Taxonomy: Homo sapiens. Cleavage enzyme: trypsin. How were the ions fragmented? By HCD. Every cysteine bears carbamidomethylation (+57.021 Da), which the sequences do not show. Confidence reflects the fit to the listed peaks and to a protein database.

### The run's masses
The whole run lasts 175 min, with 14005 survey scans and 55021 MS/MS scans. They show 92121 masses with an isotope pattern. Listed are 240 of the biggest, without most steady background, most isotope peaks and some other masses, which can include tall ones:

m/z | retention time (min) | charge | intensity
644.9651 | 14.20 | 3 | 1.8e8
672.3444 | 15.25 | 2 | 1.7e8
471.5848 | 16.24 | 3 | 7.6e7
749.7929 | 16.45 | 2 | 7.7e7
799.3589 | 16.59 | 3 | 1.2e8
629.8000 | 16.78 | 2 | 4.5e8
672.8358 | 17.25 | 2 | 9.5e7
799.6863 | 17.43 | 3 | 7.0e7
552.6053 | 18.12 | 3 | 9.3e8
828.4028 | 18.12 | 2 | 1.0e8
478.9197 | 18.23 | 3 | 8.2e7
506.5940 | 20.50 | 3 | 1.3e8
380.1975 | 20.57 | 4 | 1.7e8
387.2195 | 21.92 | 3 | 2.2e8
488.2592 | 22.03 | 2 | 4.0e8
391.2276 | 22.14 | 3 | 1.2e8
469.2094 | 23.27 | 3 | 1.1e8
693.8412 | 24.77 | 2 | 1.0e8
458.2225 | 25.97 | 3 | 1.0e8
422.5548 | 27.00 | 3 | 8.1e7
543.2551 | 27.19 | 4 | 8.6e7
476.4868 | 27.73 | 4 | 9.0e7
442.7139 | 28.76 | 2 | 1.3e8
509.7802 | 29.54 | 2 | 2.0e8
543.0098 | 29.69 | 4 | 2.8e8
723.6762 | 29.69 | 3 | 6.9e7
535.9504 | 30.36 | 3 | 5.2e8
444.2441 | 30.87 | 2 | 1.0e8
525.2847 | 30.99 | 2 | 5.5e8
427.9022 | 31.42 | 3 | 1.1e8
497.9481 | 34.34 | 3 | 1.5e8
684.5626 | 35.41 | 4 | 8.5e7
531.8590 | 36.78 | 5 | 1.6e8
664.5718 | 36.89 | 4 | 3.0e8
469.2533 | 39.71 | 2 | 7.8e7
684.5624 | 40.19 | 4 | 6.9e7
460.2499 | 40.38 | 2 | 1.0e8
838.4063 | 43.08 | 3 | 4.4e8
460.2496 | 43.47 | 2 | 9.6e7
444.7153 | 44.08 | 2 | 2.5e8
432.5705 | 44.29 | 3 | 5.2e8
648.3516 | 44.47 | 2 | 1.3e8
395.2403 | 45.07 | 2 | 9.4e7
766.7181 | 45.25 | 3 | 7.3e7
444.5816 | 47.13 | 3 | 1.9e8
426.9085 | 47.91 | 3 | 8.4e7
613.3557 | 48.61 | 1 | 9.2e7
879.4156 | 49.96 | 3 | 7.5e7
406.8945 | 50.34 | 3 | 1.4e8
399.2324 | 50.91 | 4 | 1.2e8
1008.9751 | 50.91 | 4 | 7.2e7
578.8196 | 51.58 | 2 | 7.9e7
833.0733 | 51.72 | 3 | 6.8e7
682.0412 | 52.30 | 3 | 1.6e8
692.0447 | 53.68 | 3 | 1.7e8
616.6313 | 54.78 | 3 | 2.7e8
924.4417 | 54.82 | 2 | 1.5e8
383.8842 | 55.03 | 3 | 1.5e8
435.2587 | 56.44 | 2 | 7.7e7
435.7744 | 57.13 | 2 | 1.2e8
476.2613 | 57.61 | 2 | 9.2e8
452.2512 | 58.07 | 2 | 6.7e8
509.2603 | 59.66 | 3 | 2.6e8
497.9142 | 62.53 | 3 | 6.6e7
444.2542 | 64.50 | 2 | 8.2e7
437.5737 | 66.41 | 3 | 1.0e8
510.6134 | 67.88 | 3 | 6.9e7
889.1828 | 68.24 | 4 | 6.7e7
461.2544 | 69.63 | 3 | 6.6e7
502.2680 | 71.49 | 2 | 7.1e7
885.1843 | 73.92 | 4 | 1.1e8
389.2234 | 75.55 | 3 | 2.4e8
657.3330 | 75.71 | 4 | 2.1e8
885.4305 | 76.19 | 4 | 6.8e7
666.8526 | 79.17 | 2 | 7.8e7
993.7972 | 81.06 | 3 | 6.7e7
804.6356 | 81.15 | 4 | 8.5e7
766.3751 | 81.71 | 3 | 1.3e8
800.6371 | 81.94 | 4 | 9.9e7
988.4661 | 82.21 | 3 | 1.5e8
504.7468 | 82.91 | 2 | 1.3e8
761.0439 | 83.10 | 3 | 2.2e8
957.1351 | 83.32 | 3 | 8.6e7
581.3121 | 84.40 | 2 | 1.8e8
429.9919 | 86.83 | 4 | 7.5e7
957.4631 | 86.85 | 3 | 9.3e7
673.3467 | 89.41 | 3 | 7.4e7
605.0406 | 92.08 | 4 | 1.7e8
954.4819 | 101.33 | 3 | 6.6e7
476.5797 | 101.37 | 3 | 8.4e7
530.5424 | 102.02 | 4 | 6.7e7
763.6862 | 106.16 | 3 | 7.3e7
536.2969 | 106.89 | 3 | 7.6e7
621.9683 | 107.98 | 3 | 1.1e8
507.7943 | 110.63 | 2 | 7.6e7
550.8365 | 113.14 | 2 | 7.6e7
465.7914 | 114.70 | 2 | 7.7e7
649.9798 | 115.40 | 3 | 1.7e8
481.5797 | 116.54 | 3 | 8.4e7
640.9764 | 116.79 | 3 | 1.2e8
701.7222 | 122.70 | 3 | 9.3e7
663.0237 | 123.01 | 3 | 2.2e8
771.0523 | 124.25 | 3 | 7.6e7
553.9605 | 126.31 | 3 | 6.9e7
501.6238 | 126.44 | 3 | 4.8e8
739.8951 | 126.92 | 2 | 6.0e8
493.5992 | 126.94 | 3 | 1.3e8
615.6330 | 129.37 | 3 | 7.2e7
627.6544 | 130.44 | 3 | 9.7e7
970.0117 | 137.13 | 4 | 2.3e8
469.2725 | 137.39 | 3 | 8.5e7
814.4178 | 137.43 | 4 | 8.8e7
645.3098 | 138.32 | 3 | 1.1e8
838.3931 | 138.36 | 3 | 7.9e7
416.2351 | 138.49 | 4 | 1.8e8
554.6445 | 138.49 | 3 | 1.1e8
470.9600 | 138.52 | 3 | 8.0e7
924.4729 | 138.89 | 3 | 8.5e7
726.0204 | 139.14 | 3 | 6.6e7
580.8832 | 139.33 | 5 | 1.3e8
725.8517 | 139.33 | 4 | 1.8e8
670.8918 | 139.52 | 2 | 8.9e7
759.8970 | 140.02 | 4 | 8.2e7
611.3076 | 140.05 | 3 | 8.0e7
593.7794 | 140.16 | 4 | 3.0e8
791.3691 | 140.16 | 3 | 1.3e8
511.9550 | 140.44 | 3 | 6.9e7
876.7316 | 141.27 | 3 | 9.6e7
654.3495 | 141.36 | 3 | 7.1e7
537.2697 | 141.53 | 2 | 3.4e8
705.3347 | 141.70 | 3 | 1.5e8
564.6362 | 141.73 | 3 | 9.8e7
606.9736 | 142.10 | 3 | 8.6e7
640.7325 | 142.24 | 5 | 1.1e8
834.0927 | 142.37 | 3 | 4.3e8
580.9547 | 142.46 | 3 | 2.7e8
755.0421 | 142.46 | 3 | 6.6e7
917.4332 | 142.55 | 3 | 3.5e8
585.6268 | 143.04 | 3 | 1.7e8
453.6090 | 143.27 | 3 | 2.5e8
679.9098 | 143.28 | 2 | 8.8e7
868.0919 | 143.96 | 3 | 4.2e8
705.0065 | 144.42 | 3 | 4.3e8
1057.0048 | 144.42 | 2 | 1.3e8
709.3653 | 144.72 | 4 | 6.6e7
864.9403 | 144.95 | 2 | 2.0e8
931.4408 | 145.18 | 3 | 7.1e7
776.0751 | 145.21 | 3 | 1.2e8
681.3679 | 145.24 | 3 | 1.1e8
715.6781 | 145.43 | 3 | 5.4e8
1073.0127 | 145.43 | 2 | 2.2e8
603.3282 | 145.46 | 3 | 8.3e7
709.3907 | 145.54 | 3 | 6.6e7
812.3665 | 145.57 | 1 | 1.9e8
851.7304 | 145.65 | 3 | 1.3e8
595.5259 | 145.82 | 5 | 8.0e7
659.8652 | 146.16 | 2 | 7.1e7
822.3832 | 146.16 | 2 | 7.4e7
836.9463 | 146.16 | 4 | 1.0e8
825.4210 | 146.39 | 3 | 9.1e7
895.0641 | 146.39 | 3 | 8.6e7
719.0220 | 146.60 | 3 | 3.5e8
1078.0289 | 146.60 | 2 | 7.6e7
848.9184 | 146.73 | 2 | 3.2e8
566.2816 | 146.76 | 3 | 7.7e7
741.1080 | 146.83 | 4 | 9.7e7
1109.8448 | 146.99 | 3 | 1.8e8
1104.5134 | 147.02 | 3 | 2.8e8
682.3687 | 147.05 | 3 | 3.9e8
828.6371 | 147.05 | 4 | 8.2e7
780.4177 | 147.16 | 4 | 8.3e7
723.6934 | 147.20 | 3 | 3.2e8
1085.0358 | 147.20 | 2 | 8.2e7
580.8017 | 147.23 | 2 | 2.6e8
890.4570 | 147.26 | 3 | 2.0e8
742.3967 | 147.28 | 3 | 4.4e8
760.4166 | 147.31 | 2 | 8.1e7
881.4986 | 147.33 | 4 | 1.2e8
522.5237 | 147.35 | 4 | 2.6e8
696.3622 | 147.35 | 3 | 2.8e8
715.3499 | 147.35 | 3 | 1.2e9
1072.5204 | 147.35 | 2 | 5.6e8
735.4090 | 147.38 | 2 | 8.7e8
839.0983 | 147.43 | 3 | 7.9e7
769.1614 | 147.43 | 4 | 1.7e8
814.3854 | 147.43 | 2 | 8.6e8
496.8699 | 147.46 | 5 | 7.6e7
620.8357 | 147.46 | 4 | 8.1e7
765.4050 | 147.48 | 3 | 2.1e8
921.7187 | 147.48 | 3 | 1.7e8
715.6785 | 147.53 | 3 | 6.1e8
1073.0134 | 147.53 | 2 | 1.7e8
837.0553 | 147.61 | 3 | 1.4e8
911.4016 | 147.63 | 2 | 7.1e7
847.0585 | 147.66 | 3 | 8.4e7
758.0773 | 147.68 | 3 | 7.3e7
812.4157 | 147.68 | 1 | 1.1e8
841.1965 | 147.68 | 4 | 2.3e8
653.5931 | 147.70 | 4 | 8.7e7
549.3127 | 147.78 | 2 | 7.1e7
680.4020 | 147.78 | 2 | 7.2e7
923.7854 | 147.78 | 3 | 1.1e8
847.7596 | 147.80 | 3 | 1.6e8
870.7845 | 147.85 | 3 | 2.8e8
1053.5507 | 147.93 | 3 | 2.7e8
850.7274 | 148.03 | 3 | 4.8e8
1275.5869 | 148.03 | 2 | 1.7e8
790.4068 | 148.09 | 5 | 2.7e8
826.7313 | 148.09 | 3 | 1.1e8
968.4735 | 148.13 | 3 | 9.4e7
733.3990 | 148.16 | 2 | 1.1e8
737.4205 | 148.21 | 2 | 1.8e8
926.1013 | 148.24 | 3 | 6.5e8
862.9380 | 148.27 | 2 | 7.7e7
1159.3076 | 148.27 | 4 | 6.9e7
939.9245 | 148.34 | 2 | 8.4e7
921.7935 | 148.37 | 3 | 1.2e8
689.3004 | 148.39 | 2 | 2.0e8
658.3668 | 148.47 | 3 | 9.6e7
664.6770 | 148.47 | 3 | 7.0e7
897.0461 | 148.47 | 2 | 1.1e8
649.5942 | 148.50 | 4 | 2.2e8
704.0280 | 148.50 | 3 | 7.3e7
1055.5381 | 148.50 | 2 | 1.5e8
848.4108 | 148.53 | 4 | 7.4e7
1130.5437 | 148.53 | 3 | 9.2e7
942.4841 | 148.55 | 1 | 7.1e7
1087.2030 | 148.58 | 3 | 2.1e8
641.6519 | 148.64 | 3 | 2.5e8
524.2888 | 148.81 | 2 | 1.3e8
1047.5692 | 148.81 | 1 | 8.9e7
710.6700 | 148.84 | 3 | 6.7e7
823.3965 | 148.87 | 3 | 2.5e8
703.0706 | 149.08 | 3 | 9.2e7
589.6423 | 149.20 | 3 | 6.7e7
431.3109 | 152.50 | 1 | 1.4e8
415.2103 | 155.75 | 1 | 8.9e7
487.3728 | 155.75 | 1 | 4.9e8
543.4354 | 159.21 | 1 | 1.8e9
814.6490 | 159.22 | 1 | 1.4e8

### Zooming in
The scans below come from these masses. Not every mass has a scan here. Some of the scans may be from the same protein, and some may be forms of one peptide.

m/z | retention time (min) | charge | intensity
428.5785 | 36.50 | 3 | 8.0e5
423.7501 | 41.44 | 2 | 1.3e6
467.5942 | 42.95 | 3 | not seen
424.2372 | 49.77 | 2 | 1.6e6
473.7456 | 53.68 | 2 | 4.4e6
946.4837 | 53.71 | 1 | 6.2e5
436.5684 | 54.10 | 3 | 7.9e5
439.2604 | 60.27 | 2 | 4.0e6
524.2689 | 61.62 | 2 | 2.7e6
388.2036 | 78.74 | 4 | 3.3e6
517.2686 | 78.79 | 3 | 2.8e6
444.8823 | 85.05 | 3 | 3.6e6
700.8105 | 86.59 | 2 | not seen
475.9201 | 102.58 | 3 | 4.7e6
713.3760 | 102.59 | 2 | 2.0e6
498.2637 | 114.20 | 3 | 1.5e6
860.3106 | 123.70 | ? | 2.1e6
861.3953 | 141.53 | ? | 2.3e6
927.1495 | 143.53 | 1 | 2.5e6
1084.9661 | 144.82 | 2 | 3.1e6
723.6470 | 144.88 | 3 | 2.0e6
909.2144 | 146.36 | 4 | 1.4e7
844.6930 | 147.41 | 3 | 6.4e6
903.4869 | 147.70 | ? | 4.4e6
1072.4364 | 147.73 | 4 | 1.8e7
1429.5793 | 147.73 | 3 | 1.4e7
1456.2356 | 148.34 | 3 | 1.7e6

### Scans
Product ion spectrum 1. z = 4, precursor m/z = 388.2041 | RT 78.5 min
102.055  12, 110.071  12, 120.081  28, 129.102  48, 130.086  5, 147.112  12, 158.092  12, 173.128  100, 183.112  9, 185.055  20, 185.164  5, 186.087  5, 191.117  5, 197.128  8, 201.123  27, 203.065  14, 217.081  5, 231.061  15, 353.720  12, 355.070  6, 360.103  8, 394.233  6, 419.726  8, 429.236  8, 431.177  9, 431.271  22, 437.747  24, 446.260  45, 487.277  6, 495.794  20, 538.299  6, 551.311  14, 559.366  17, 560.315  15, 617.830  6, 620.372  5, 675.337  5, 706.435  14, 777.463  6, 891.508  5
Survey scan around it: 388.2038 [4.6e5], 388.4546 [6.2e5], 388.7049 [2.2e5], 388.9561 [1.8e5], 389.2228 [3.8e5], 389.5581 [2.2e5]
Matches: {"SLDDEVNAFKQRK": "99%"}
Source protein: Septin-6 (SEPTIN6, Q14141)
Interpreted peaks: 102.055 imm E, 120.081 imm F, 129.102 y1-H2O, 130.086 y1-NH3, 147.112 y1, 158.092 NA-CO internal, 173.128 a2, 183.112 b2-H2O, 186.087 NA internal, 201.123 b2, 203.065 DD-CO internal, 231.061 DD internal, 353.720 y5++, 360.103 DDE internal, 431.177 b4, 431.271 y3, 437.747 y7-NH3++, 446.260 y7++, 487.277 y8-NH3++, 495.794 y8++, 551.311 y9-H2O++, 559.366 y4, 560.315 y9++, 617.830 y10++, 675.337 y11++, 706.435 y5, 777.463 y6, 891.508 y7

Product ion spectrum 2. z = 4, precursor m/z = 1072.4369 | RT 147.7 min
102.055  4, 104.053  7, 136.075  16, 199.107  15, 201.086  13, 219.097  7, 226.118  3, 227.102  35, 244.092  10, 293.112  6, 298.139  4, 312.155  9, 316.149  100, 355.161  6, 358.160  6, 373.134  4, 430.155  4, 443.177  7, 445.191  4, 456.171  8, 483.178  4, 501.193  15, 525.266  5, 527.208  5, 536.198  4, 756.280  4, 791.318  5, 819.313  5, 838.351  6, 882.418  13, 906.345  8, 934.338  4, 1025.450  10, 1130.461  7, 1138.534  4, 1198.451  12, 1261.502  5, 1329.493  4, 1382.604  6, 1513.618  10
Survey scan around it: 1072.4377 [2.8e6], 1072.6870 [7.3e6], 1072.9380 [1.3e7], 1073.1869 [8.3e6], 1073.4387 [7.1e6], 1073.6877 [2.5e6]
Matches: {"NEEGAPQEGILEDMPVDPDNEAYEMPSEEGYQDYEPEA": "90%"}
Source protein: Alpha-synuclein (SNCA, P37840)
Interpreted peaks: 102.055 imm E, 104.053 imm M, 136.075 imm Y, 199.107 EP-CO internal, 201.086 y2-H2O, 219.097 y2, 226.118 PQ internal, 227.102 EP internal, 244.092 b2, 293.112 YE internal, 298.139 y3-H2O, 312.155 PVD internal, 316.149 y3, 355.161 PQE internal, 358.160 LED internal, 373.134 b3, 430.155 b4, 443.177 PSEE internal, 445.191 y4, 456.171 PDNE internal, 483.178 b5-H2O, 501.193 b5, 525.266 PQEGI internal, 527.208 PDNEA internal, 536.198 QDYE internal, 1025.450 b10, 1138.534 b11, 1382.604 b13

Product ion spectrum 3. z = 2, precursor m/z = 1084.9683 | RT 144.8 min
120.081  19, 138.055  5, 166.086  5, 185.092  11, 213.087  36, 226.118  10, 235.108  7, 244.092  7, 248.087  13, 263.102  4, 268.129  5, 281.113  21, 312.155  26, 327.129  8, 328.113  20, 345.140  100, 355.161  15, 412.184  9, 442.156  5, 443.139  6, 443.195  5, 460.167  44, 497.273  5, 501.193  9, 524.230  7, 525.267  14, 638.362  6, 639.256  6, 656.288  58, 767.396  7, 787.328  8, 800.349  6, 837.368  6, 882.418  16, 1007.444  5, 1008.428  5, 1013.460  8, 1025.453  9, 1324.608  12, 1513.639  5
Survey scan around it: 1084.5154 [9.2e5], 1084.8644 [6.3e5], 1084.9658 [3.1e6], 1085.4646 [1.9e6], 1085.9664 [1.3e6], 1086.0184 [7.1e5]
Against scan 2, the neutral mass is about 2117.80 Da lighter. The peaks in common include that scan's b2, b5 and b10.
Matches: {"NEEGAPQEGILEDMPVDPDN": "90%"}
Source protein: Alpha-synuclein (SNCA, P37840)
Interpreted peaks: 185.092 DP-CO internal, 213.087 DP internal, 226.118 PQ internal, 244.092 b2, 248.087 y2, 312.155 PVD internal, 327.129 y3-H2O, 328.113 y3-NH3, 345.140 y3, 355.161 PQE internal, 412.184 PQEG internal, 442.156 y4-H2O, 443.139 y4-NH3, 443.195 DMPV internal, 460.167 y4, 501.193 b5, 525.267 PQEGI internal, 639.256 y6-NH3, 656.288 y6, 787.328 y7, 1007.444 b10-H2O, 1008.428 b10-NH3, 1025.453 b10, 1513.639 b14

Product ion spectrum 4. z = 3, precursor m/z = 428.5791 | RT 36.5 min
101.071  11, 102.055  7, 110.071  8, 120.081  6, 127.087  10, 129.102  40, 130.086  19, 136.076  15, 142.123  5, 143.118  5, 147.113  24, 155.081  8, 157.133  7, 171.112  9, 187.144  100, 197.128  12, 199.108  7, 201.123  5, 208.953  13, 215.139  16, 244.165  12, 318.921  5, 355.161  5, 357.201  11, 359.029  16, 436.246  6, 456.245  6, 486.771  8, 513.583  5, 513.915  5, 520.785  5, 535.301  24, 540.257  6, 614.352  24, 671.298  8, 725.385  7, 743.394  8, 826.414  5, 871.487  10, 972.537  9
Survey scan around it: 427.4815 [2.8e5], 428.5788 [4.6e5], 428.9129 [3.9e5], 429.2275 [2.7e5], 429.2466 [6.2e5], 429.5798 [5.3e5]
Matches: {"TIPTKEPEQIK": "99%"}
Source protein: Protein prune homolog 2 (PRUNE2, Q8WUY3)
Interpreted peaks: 101.071 imm Q, 102.055 imm E, 129.102 y1-H2O, 130.086 y1-NH3, 147.113 y1, 171.112 PT-CO internal, 187.144 a2, 197.128 b2-H2O, 199.108 PT internal, 215.139 b2, 355.161 PEQ internal, 357.201 y9+++, 436.246 y7++, 456.245 PTKE internal, 486.771 y8++, 535.301 y9++, 614.352 y5, 725.385 y6-H2O, 743.394 y6, 871.487 y7, 972.537 y8

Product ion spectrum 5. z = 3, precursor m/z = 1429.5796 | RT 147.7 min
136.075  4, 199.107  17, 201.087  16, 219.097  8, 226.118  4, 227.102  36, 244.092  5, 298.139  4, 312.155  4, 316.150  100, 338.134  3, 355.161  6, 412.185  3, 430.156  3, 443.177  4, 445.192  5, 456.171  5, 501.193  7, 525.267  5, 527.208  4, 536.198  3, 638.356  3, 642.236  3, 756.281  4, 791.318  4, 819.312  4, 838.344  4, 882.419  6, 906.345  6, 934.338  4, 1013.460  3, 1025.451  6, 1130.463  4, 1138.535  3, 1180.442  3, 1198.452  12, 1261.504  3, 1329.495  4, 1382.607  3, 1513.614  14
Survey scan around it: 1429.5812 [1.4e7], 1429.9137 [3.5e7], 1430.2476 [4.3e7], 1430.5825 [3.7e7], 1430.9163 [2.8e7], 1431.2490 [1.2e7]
Same neutral mass as scan 2, at another charge and at about the same time. Recurring here: scan 2's b4, b5, b10, b11, b13, y2, y3 and y4.
Matches: {"NEEGAPQEGILEDMPVDPDNEAYEMPSEEGYQDYEPEA": "90%"}
Source protein: Alpha-synuclein (SNCA, P37840)
Interpreted peaks: 136.075 imm Y, 199.107 EP-CO internal, 201.087 y2-H2O, 219.097 y2, 226.118 PQ internal, 227.102 EP internal, 244.092 b2, 298.139 y3-H2O, 312.155 PVD internal, 316.150 y3, 355.161 PQE internal, 412.185 PQEG internal, 430.156 b4, 443.177 PSEE internal, 445.192 y4, 456.171 PDNE internal, 501.193 b5, 525.267 PQEGI internal, 527.208 PDNEA internal, 536.198 QDYE internal, 1025.451 b10, 1138.535 b11, 1382.607 b13

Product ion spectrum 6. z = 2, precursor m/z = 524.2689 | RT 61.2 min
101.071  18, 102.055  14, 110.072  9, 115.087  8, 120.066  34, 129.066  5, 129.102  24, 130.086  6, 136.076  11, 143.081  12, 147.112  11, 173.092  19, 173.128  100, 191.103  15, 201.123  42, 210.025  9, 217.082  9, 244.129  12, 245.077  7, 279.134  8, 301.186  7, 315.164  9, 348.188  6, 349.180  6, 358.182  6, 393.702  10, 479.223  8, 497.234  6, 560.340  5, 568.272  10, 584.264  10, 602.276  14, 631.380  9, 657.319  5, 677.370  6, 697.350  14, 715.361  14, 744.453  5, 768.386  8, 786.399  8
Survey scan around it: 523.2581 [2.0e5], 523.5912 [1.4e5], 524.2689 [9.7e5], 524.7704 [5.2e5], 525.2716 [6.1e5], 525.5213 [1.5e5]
Matches: {"TVEGAGSIAAAT": "99%"}
Source protein: Alpha-synuclein (SNCA, P37840)
Interpreted peaks: 101.071 GA-CO internal, 102.055 y1-H2O, 115.087 AA-CO internal, 120.066 y1, 129.066 GA internal, 143.081 AA internal, 173.092 y2-H2O, 173.128 a2, 191.103 y2, 201.123 b2, 244.129 y3-H2O, 315.164 y4-H2O, 497.234 b6-H2O, 584.264 b7-H2O, 602.276 b7, 697.350 b8-H2O, 715.361 b8, 768.386 b9-H2O, 786.399 b9

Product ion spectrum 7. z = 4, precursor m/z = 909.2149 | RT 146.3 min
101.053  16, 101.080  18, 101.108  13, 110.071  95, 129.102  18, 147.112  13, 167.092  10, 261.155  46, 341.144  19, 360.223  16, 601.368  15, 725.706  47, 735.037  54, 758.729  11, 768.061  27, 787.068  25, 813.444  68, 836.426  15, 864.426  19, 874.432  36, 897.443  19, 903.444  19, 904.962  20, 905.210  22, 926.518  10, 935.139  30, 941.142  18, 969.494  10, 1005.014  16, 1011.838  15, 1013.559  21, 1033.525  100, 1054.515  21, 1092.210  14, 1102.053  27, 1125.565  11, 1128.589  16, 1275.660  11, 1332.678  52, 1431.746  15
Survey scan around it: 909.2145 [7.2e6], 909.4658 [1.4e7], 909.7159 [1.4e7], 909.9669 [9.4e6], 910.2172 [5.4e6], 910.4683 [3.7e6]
Matches: {"(+42.01)-AATDIARQVGEGCRTVPLAGHVGFDSLPDQLVNK": "90%"}
Source protein: Septin-6 (SEPTIN6, Q14141)
Interpreted peaks: 101.108 imm K, 110.071 imm H, 129.102 y1-H2O, 147.112 y1, 261.155 y2, 341.144 PDQ internal, 360.223 y3, 601.368 y5, 735.037 b21+++, 768.061 b22+++, 787.068 b23+++, 813.444 y7, 864.426 b16++, 874.432 b25+++, 903.444 b26+++, 904.962 precursor-NH3++++, 905.210 precursor-NH3++++ isotope, 941.142 b27+++, 969.494 b18++, 1005.014 b19++, 1011.838 b29+++, 1013.559 y9, 1033.525 b20++, 1054.515 b30+++, 1092.210 b31+++, 1102.053 b21++, 1128.589 y10, 1275.660 y11, 1332.678 y12, 1431.746 y13

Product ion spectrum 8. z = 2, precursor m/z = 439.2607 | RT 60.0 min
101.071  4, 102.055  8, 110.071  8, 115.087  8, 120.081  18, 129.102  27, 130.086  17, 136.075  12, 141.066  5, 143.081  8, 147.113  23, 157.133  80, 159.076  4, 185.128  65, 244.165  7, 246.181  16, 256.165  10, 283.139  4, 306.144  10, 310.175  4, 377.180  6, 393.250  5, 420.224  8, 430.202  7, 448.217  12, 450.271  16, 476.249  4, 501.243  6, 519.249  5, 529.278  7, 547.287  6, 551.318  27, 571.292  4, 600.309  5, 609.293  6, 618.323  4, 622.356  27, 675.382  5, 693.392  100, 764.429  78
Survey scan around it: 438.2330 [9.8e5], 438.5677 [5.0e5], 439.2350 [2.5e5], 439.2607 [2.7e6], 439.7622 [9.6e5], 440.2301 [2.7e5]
Matches: {"IAAATGFVK": "99%"}
Source protein: Alpha-synuclein (SNCA, P37840)
Interpreted peaks: 115.087 AA-CO internal, 120.081 imm F, 129.102 y1-H2O, 130.086 y1-NH3, 141.066 TG-H2O internal, 143.081 AA internal, 147.113 y1, 157.133 a2, 159.076 TG internal, 185.128 b2, 246.181 y2, 256.165 b3, 306.144 TGF internal, 377.180 ATGF internal, 393.250 y3, 450.271 y4, 551.318 y5, 622.356 y6, 675.382 y7-H2O, 693.392 y7, 764.429 y8

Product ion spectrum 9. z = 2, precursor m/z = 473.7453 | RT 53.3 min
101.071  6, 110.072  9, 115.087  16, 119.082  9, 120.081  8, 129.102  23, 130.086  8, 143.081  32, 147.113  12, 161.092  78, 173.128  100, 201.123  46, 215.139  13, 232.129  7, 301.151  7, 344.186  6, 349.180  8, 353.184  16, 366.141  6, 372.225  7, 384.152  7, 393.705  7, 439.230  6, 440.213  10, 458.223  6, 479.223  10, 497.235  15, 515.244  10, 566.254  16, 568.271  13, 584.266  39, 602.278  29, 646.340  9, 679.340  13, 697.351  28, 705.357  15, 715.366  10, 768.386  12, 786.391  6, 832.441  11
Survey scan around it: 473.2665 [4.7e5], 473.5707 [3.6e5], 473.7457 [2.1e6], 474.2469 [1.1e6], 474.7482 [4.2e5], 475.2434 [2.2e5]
Relative to scan 6, this peptide measures about 101.05 Da lighter. Shared peaks include that scan's b2, b7, b8 and b9.
Matches: {"TVEGAGSIAAA": "99%"}
Source protein: Alpha-synuclein (SNCA, P37840)
Interpreted peaks: 143.081 y2-H2O, 161.092 y2, 173.128 a2, 201.123 b2, 232.129 y3, 440.213 b5-H2O, 458.223 b5, 497.235 b6-H2O, 515.244 b6, 584.266 b7-H2O, 602.278 b7, 697.351 b8-H2O, 715.366 b8, 768.386 b9-H2O, 786.391 b9

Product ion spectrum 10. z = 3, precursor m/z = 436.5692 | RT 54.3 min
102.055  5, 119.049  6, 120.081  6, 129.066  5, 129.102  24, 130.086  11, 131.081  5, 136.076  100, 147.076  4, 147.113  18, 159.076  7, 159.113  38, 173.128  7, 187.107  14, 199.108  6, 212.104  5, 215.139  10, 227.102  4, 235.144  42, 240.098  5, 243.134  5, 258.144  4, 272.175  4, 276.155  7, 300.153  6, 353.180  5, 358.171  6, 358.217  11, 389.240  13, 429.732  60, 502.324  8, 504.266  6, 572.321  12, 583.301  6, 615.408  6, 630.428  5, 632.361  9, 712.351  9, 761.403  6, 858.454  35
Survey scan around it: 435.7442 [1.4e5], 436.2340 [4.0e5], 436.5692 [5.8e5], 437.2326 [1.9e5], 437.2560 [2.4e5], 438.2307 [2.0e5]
Matches: {"YVSVPEKDLEK picked at isotope +1": "99%"}
Source protein: Protein prune homolog 2 (PRUNE2, Q8WUY3)
Interpreted peaks: 102.055 imm E, 129.102 y1-H2O, 130.086 y1-NH3, 136.076 imm Y, 147.113 y1, 159.113 VS-CO internal, 187.107 VS internal, 199.108 PE-CO internal, 215.139 LE-CO internal, 227.102 PE internal, 235.144 a2, 243.134 LE internal, 258.144 y2-H2O, 276.155 y2, 389.240 y3, 429.732 y7++, 504.266 y4, 572.321 y10++, 632.361 y5, 712.351 PEKDLE internal, 761.403 y6, 858.454 y7

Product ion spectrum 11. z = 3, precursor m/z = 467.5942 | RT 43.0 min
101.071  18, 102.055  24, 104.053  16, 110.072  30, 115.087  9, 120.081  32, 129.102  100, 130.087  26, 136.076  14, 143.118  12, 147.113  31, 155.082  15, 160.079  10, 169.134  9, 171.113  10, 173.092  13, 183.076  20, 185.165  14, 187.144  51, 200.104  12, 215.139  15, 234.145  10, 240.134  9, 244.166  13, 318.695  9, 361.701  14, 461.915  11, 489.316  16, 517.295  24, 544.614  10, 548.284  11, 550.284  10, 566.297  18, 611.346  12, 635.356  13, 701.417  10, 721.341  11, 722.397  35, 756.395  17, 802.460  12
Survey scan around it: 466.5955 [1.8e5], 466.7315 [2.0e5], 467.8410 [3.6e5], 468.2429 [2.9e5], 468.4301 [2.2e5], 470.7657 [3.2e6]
Matches: {"(-17.03)-QQKPTLSGQRFK": "90%"}
Source protein: eIF5-mimic protein 2 (BZW1, Q7L1Q6)
Interpreted peaks: 101.071 imm Q, 120.081 imm F, 129.102 y1-H2O, 130.087 y1-NH3, 147.113 y1, 361.701 y6++, 461.915 precursor-NH3+++, 517.295 y9++, 548.284 b5-H2O, 566.297 b5, 635.356 y5, 722.397 y6

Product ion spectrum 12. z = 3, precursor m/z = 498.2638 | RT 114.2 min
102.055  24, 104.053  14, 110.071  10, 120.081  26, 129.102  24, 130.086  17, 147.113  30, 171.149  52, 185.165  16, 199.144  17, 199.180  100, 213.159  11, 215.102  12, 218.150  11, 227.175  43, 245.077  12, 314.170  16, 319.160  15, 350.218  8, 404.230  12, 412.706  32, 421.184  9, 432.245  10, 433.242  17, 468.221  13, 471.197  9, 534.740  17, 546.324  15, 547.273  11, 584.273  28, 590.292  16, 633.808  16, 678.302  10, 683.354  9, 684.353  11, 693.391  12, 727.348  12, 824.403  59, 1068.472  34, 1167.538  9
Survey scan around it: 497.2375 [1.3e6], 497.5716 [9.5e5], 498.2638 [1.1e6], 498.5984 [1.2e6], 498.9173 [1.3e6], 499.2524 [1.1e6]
Matches: none found
A peptide near this m/z would explain some peaks: IVHAFDMEDLGDK [z=3] - 147.113 y1, 213.159 b2, 319.160 y3, 350.218 b3, 432.245 y4, 547.273 y5, 683.354 b6

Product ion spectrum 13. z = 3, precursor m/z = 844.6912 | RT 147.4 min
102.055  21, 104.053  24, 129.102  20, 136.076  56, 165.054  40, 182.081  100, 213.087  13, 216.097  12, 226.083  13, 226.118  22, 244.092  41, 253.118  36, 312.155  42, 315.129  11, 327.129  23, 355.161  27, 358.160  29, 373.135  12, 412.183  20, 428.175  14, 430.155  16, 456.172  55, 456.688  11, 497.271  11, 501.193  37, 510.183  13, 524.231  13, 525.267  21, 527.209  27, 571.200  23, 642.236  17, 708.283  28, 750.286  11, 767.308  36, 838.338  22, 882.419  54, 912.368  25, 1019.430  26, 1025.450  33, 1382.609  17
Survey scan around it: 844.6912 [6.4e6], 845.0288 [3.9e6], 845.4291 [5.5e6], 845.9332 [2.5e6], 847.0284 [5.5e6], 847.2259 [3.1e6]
Compared with scan 3, the neutral mass is about 363.13 Da heavier. Recurring here: scan 3's b2, b5 and b10. Shifted by that mass: that scan's y3 to 708.283 (y6 here), y6 to 1019.430 (y9 here).
Matches: {"NEEGAPQEGILEDMPVDPDNEAY": "99%"}
Source protein: Alpha-synuclein (SNCA, P37840)
Interpreted peaks: 102.055 imm E, 104.053 imm M, 136.076 imm Y, 182.081 y1, 213.087 DP internal, 216.097 a2, 226.083 b2-H2O, 226.118 PQ internal, 244.092 b2, 253.118 y2, 312.155 PVD internal, 315.129 QEG internal, 327.129 PDN internal, 355.161 PQE internal, 358.160 LED internal, 373.135 b3, 412.183 PQEG internal, 430.155 b4, 456.172 PDNE internal, 501.193 b5, 524.231 PVDPD internal, 525.267 PQEGI internal, 527.209 PDNEA internal, 708.283 y6, 912.368 b9, 1019.430 y9, 1025.450 b10, 1382.609 b13

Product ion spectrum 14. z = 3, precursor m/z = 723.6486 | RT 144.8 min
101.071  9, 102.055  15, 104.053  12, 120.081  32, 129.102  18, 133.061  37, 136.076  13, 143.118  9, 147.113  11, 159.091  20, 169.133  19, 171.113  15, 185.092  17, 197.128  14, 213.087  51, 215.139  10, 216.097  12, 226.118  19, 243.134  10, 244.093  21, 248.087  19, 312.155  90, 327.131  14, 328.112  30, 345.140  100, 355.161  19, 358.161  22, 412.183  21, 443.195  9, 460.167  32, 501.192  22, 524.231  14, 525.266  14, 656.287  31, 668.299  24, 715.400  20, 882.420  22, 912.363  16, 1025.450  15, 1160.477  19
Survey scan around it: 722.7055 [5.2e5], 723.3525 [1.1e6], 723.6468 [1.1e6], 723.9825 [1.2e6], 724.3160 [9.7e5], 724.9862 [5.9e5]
The same neutral mass as scan 3, in a different charge state and at about the same time. The peaks in common include that scan's b2, b5, b10, y2, y3, y4 and y6.
Matches: {"NEEGAPQEGILEDMPVDPDN": "90%"}
Source protein: Alpha-synuclein (SNCA, P37840)
Interpreted peaks: 101.071 imm Q, 102.055 imm E, 104.053 imm M, 133.061 y1, 216.097 a2, 226.118 GAP internal, 244.093 b2, 248.087 y2, 312.155 PVD internal, 327.131 y3-H2O, 328.112 y3-NH3, 345.140 y3, 355.161 PQE internal, 358.161 LED internal, 412.183 PQEG internal, 443.195 DMPV internal, 460.167 y4, 501.192 b5, 524.231 PVDPD internal, 525.266 PQEGI internal, 656.287 y6, 912.363 b9, 1025.450 b10

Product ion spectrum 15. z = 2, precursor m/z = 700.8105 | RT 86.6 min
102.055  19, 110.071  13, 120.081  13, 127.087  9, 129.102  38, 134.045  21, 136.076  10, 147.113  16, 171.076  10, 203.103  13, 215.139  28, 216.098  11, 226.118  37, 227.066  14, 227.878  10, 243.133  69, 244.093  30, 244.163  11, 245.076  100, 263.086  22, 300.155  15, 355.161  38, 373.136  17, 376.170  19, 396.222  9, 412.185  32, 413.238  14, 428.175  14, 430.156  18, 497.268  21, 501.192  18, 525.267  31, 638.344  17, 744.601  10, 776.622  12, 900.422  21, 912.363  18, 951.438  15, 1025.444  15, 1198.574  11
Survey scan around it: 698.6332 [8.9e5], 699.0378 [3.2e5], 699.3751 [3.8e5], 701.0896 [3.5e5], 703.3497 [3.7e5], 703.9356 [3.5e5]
Relative to scan 3, this peptide measures about 768.32 Da lighter. Recurring here: that scan's b2, b5 and b10.
Matches: {"NEEGAPQEGILED": "99%"}
Source protein: Alpha-synuclein (SNCA, P37840)
Interpreted peaks: 102.055 imm E, 134.045 y1, 216.098 a2, 226.118 GAP internal, 227.066 b2-NH3, 244.093 b2, 245.076 y2-H2O, 263.086 y2, 300.155 EGI internal, 355.161 PQE internal, 373.136 b3, 376.170 y3, 413.238 EGIL internal, 430.156 b4, 501.192 b5, 525.267 PQEGI internal, 638.344 PQEGIL internal, 900.422 y8, 912.363 b9, 1025.444 b10

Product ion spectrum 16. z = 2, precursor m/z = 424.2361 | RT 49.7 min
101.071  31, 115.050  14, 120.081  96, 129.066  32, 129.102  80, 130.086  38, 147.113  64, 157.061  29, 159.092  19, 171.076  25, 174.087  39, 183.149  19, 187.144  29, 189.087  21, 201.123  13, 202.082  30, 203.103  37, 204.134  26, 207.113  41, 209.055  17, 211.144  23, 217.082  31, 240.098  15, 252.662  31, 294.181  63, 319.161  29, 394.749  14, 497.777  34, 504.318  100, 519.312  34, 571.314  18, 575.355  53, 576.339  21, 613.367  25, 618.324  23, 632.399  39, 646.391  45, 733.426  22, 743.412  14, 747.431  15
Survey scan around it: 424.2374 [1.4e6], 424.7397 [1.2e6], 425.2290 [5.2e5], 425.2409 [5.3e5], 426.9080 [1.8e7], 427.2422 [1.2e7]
Matches: {"NSAAPIFK": "99%"}
Source protein: E3 ubiquitin-protein ligase HECW1 (HECW1, Q76N89)
Interpreted peaks: 120.081 imm F, 129.102 y1-H2O, 130.086 y1-NH3, 147.113 y1, 174.087 a2, 183.149 PI-CO internal, 202.082 b2, 211.144 PI internal, 252.662 y4++, 294.181 y2, 504.318 y4, 575.355 y5, 646.391 y6, 733.426 y7

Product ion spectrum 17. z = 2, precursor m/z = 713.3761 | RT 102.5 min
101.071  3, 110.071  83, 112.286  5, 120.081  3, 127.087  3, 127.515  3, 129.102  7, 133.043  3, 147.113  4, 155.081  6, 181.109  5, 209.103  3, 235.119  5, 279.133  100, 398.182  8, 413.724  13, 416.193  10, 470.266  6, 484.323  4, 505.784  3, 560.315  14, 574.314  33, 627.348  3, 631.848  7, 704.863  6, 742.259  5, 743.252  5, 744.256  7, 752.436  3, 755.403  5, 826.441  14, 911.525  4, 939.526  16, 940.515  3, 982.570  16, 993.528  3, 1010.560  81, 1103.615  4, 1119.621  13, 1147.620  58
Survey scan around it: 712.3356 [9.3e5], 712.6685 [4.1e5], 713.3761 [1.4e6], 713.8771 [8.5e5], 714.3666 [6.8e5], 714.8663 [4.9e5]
Matches: {"RIEVEQALAHPY": "99%"}
Source protein: Mitogen-activated protein kinase 1 (MAPK1, P28482)
Interpreted peaks: 101.071 imm Q, 110.071 imm H, 181.109 AH-CO internal, 209.103 AH internal, 235.119 HP internal, 279.133 y2, 398.182 y3-H2O, 413.724 b7++, 416.193 y3, 470.266 b8++, 505.784 b9++, 574.314 b10++, 627.348 b5, 704.863 precursor-NH3++, 755.403 b6, 826.441 b7, 911.525 a8, 939.526 b8, 982.570 a9, 993.528 b9-NH3, 1010.560 b9, 1119.621 a10, 1147.620 b10

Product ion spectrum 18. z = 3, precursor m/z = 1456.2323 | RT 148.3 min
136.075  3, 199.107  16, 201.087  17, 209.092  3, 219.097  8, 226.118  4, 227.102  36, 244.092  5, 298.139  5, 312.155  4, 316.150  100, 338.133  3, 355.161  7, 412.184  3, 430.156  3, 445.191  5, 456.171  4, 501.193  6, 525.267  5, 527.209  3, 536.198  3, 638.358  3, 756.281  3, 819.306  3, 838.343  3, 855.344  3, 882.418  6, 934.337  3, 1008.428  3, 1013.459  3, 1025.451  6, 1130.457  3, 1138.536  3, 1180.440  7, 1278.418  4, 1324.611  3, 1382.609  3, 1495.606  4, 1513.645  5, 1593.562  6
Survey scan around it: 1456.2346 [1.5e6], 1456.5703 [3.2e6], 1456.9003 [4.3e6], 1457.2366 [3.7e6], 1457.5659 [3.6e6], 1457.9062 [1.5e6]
Compared with scan 2, the neutral mass is about 79.96 Da heavier. Shared peaks include that scan's b4, b5, b10, b11, b13, y2, y3 and y4.
Matches: {"NEEGAPQEGILEDMPVDPDNEAYEMPS(+79.97)EEGYQDYEPEA": "65%", "NEEGAPQEGILEDMPVDPDNEAYEMPSEEGY(+79.97)QDYEPEA": "10%", "NEEGAPQEGILEDMPVDPDNEAYEMPSEEGYQDY(+79.97)EPEA": "5%", "something unlisted": "20%"}
Too few site-determining ions to place the modification firmly.
Source protein: Alpha-synuclein (SNCA, P37840)
Interpreted peaks for the leading candidate: 136.075 imm Y, 199.107 EP-CO internal, 201.087 y2-H2O, 209.092 EP-H2O internal, 219.097 y2, 226.118 PQ internal, 227.102 EP internal, 244.092 b2, 298.139 y3-H2O, 312.155 PVD internal, 316.150 y3, 355.161 PQE internal, 412.184 PQEG internal, 430.156 b4, 445.191 y4, 456.171 PDNE internal, 501.193 b5, 525.267 PQEGI internal, 527.209 PDNEA internal, 536.198 QDYE internal, 855.344 b8, 1008.428 b10-NH3, 1025.451 b10, 1138.536 b11, 1382.609 b13, 1513.645 b14, 1593.562 y13

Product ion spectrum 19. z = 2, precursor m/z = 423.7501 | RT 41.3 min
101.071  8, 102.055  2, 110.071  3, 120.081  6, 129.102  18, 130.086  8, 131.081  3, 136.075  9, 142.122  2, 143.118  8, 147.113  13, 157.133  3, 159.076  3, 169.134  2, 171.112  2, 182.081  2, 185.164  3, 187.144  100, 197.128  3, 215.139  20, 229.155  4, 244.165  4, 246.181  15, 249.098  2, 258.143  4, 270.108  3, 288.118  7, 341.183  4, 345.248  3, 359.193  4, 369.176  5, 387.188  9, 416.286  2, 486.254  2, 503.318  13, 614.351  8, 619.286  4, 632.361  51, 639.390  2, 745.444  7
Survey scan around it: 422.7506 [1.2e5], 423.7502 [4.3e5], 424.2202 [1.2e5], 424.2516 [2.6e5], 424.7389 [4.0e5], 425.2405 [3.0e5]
Matches: {"TLESAVVK": "99%"}
Source protein: Protein prune homolog 2 (PRUNE2, Q8WUY3)
Interpreted peaks: 102.055 imm E, 129.102 y1-H2O, 130.086 y1-NH3, 131.081 SA-CO internal, 143.118 AV-CO internal, 147.113 y1, 159.076 SA internal, 171.112 AV internal, 187.144 a2, 197.128 b2-H2O, 215.139 b2, 229.155 y2-NH3, 246.181 y2, 258.143 SAV internal, 270.108 ESA-H2O internal, 288.118 ESA internal, 345.248 y3, 387.188 ESAV internal, 416.286 y4, 503.318 y5, 614.351 y6-H2O, 632.361 y6, 745.444 y7

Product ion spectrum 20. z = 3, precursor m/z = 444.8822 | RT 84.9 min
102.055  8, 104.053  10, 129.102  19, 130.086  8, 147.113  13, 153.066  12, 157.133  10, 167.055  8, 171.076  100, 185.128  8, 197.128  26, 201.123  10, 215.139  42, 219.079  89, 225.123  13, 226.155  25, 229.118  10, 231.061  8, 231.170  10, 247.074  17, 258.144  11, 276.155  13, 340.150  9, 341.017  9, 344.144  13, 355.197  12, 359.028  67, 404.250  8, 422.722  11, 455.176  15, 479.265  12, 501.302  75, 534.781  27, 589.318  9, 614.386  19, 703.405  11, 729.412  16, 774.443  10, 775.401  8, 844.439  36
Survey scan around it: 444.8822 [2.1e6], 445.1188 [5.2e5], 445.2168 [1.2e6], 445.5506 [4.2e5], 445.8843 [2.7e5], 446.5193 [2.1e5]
Matches: {"DMELDDLPKEK": "99%"}
Source protein: Mitogen-activated protein kinase 1 (MAPK1, P28482)
Interpreted peaks: 102.055 imm E, 104.053 imm M, 129.102 y1-H2O, 130.086 y1-NH3, 147.113 y1, 201.123 LD-CO internal, 219.079 a2, 226.155 PK internal, 229.118 LD internal, 231.061 DD internal, 247.074 b2, 258.144 y2-H2O, 276.155 y2, 344.144 LDD internal, 355.197 PKE internal, 404.250 y3, 422.722 y7++, 479.265 y8++, 501.302 y4, 534.781 y9-H2O++, 614.386 y5, 729.412 y6, 844.439 y7

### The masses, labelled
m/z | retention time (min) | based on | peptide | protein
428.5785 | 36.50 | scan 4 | TIPTKEPEQIK | PRUNE2
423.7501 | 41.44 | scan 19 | TLESAVVK | PRUNE2
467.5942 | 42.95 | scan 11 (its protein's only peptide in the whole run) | (-17.03)-QQKPTLSGQRFK | BZW1 (rests on one peptide)
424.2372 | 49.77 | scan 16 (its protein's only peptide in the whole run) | NSAAPIFK | HECW1 (rests on one peptide)
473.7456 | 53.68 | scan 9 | TVEGAGSIAAA | SNCA
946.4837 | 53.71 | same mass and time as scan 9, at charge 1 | TVEGAGSIAAA | SNCA
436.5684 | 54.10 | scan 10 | YVSVPEKDLEK picked at isotope +1 | PRUNE2
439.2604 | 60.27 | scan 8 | IAAATGFVK | SNCA
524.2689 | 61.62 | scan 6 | TVEGAGSIAAAT | SNCA
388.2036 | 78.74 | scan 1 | SLDDEVNAFKQRK | SEPTIN6
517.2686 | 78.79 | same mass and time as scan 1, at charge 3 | SLDDEVNAFKQRK | SEPTIN6
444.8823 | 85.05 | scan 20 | DMELDDLPKEK | MAPK1
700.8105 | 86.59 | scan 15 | NEEGAPQEGILED | SNCA
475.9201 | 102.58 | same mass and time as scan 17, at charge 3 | RIEVEQALAHPY | MAPK1
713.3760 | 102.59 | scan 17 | RIEVEQALAHPY | MAPK1
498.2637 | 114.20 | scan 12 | unlabelled | -
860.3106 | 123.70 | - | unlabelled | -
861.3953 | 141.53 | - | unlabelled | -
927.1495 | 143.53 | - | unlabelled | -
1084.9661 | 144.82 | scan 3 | NEEGAPQEGILEDMPVDPDN | SNCA
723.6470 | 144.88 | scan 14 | NEEGAPQEGILEDMPVDPDN | SNCA
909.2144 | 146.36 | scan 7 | (+42.01)-AATDIARQVGEGCRTVPLAGHVGFDSLPDQLVNK | SEPTIN6
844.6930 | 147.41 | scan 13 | NEEGAPQEGILEDMPVDPDNEAY | SNCA
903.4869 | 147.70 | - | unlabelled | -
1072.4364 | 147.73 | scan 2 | NEEGAPQEGILEDMPVDPDNEAYEMPSEEGYQDYEPEA | SNCA
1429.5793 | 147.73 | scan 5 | NEEGAPQEGILEDMPVDPDNEAYEMPSEEGYQDYEPEA | SNCA
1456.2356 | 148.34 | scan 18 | NEEGAPQEGILEDMPVDPDNEAYEMPS(+79.97)EEGYQDYEPEA (site uncertain) | SNCA

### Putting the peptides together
- Scans 1 and 7: 2 peptides of Septin-6 (SEPTIN6, Q14141). These scans cover residues 2-35 and 388-400 of its 434 residues.
- Scans 2, 3, 5, 6, 8, 9, 13, 14, 15 and 18: 7 peptides of Alpha-synuclein (SNCA, P37840). These scans cover residues 81-96 and 103-140 of its 140 residues.
- Scans 4, 10 and 19: 3 peptides of Protein prune homolog 2 (PRUNE2, Q8WUY3). These scans cover residues 119-126, 1455-1465 and 2518-2528 of its 3088 residues.
- Scans 17 and 20: 2 peptides of Mitogen-activated protein kinase 1 (MAPK1, P28482). These scans cover residues 301-312 and 332-342 of its 360 residues.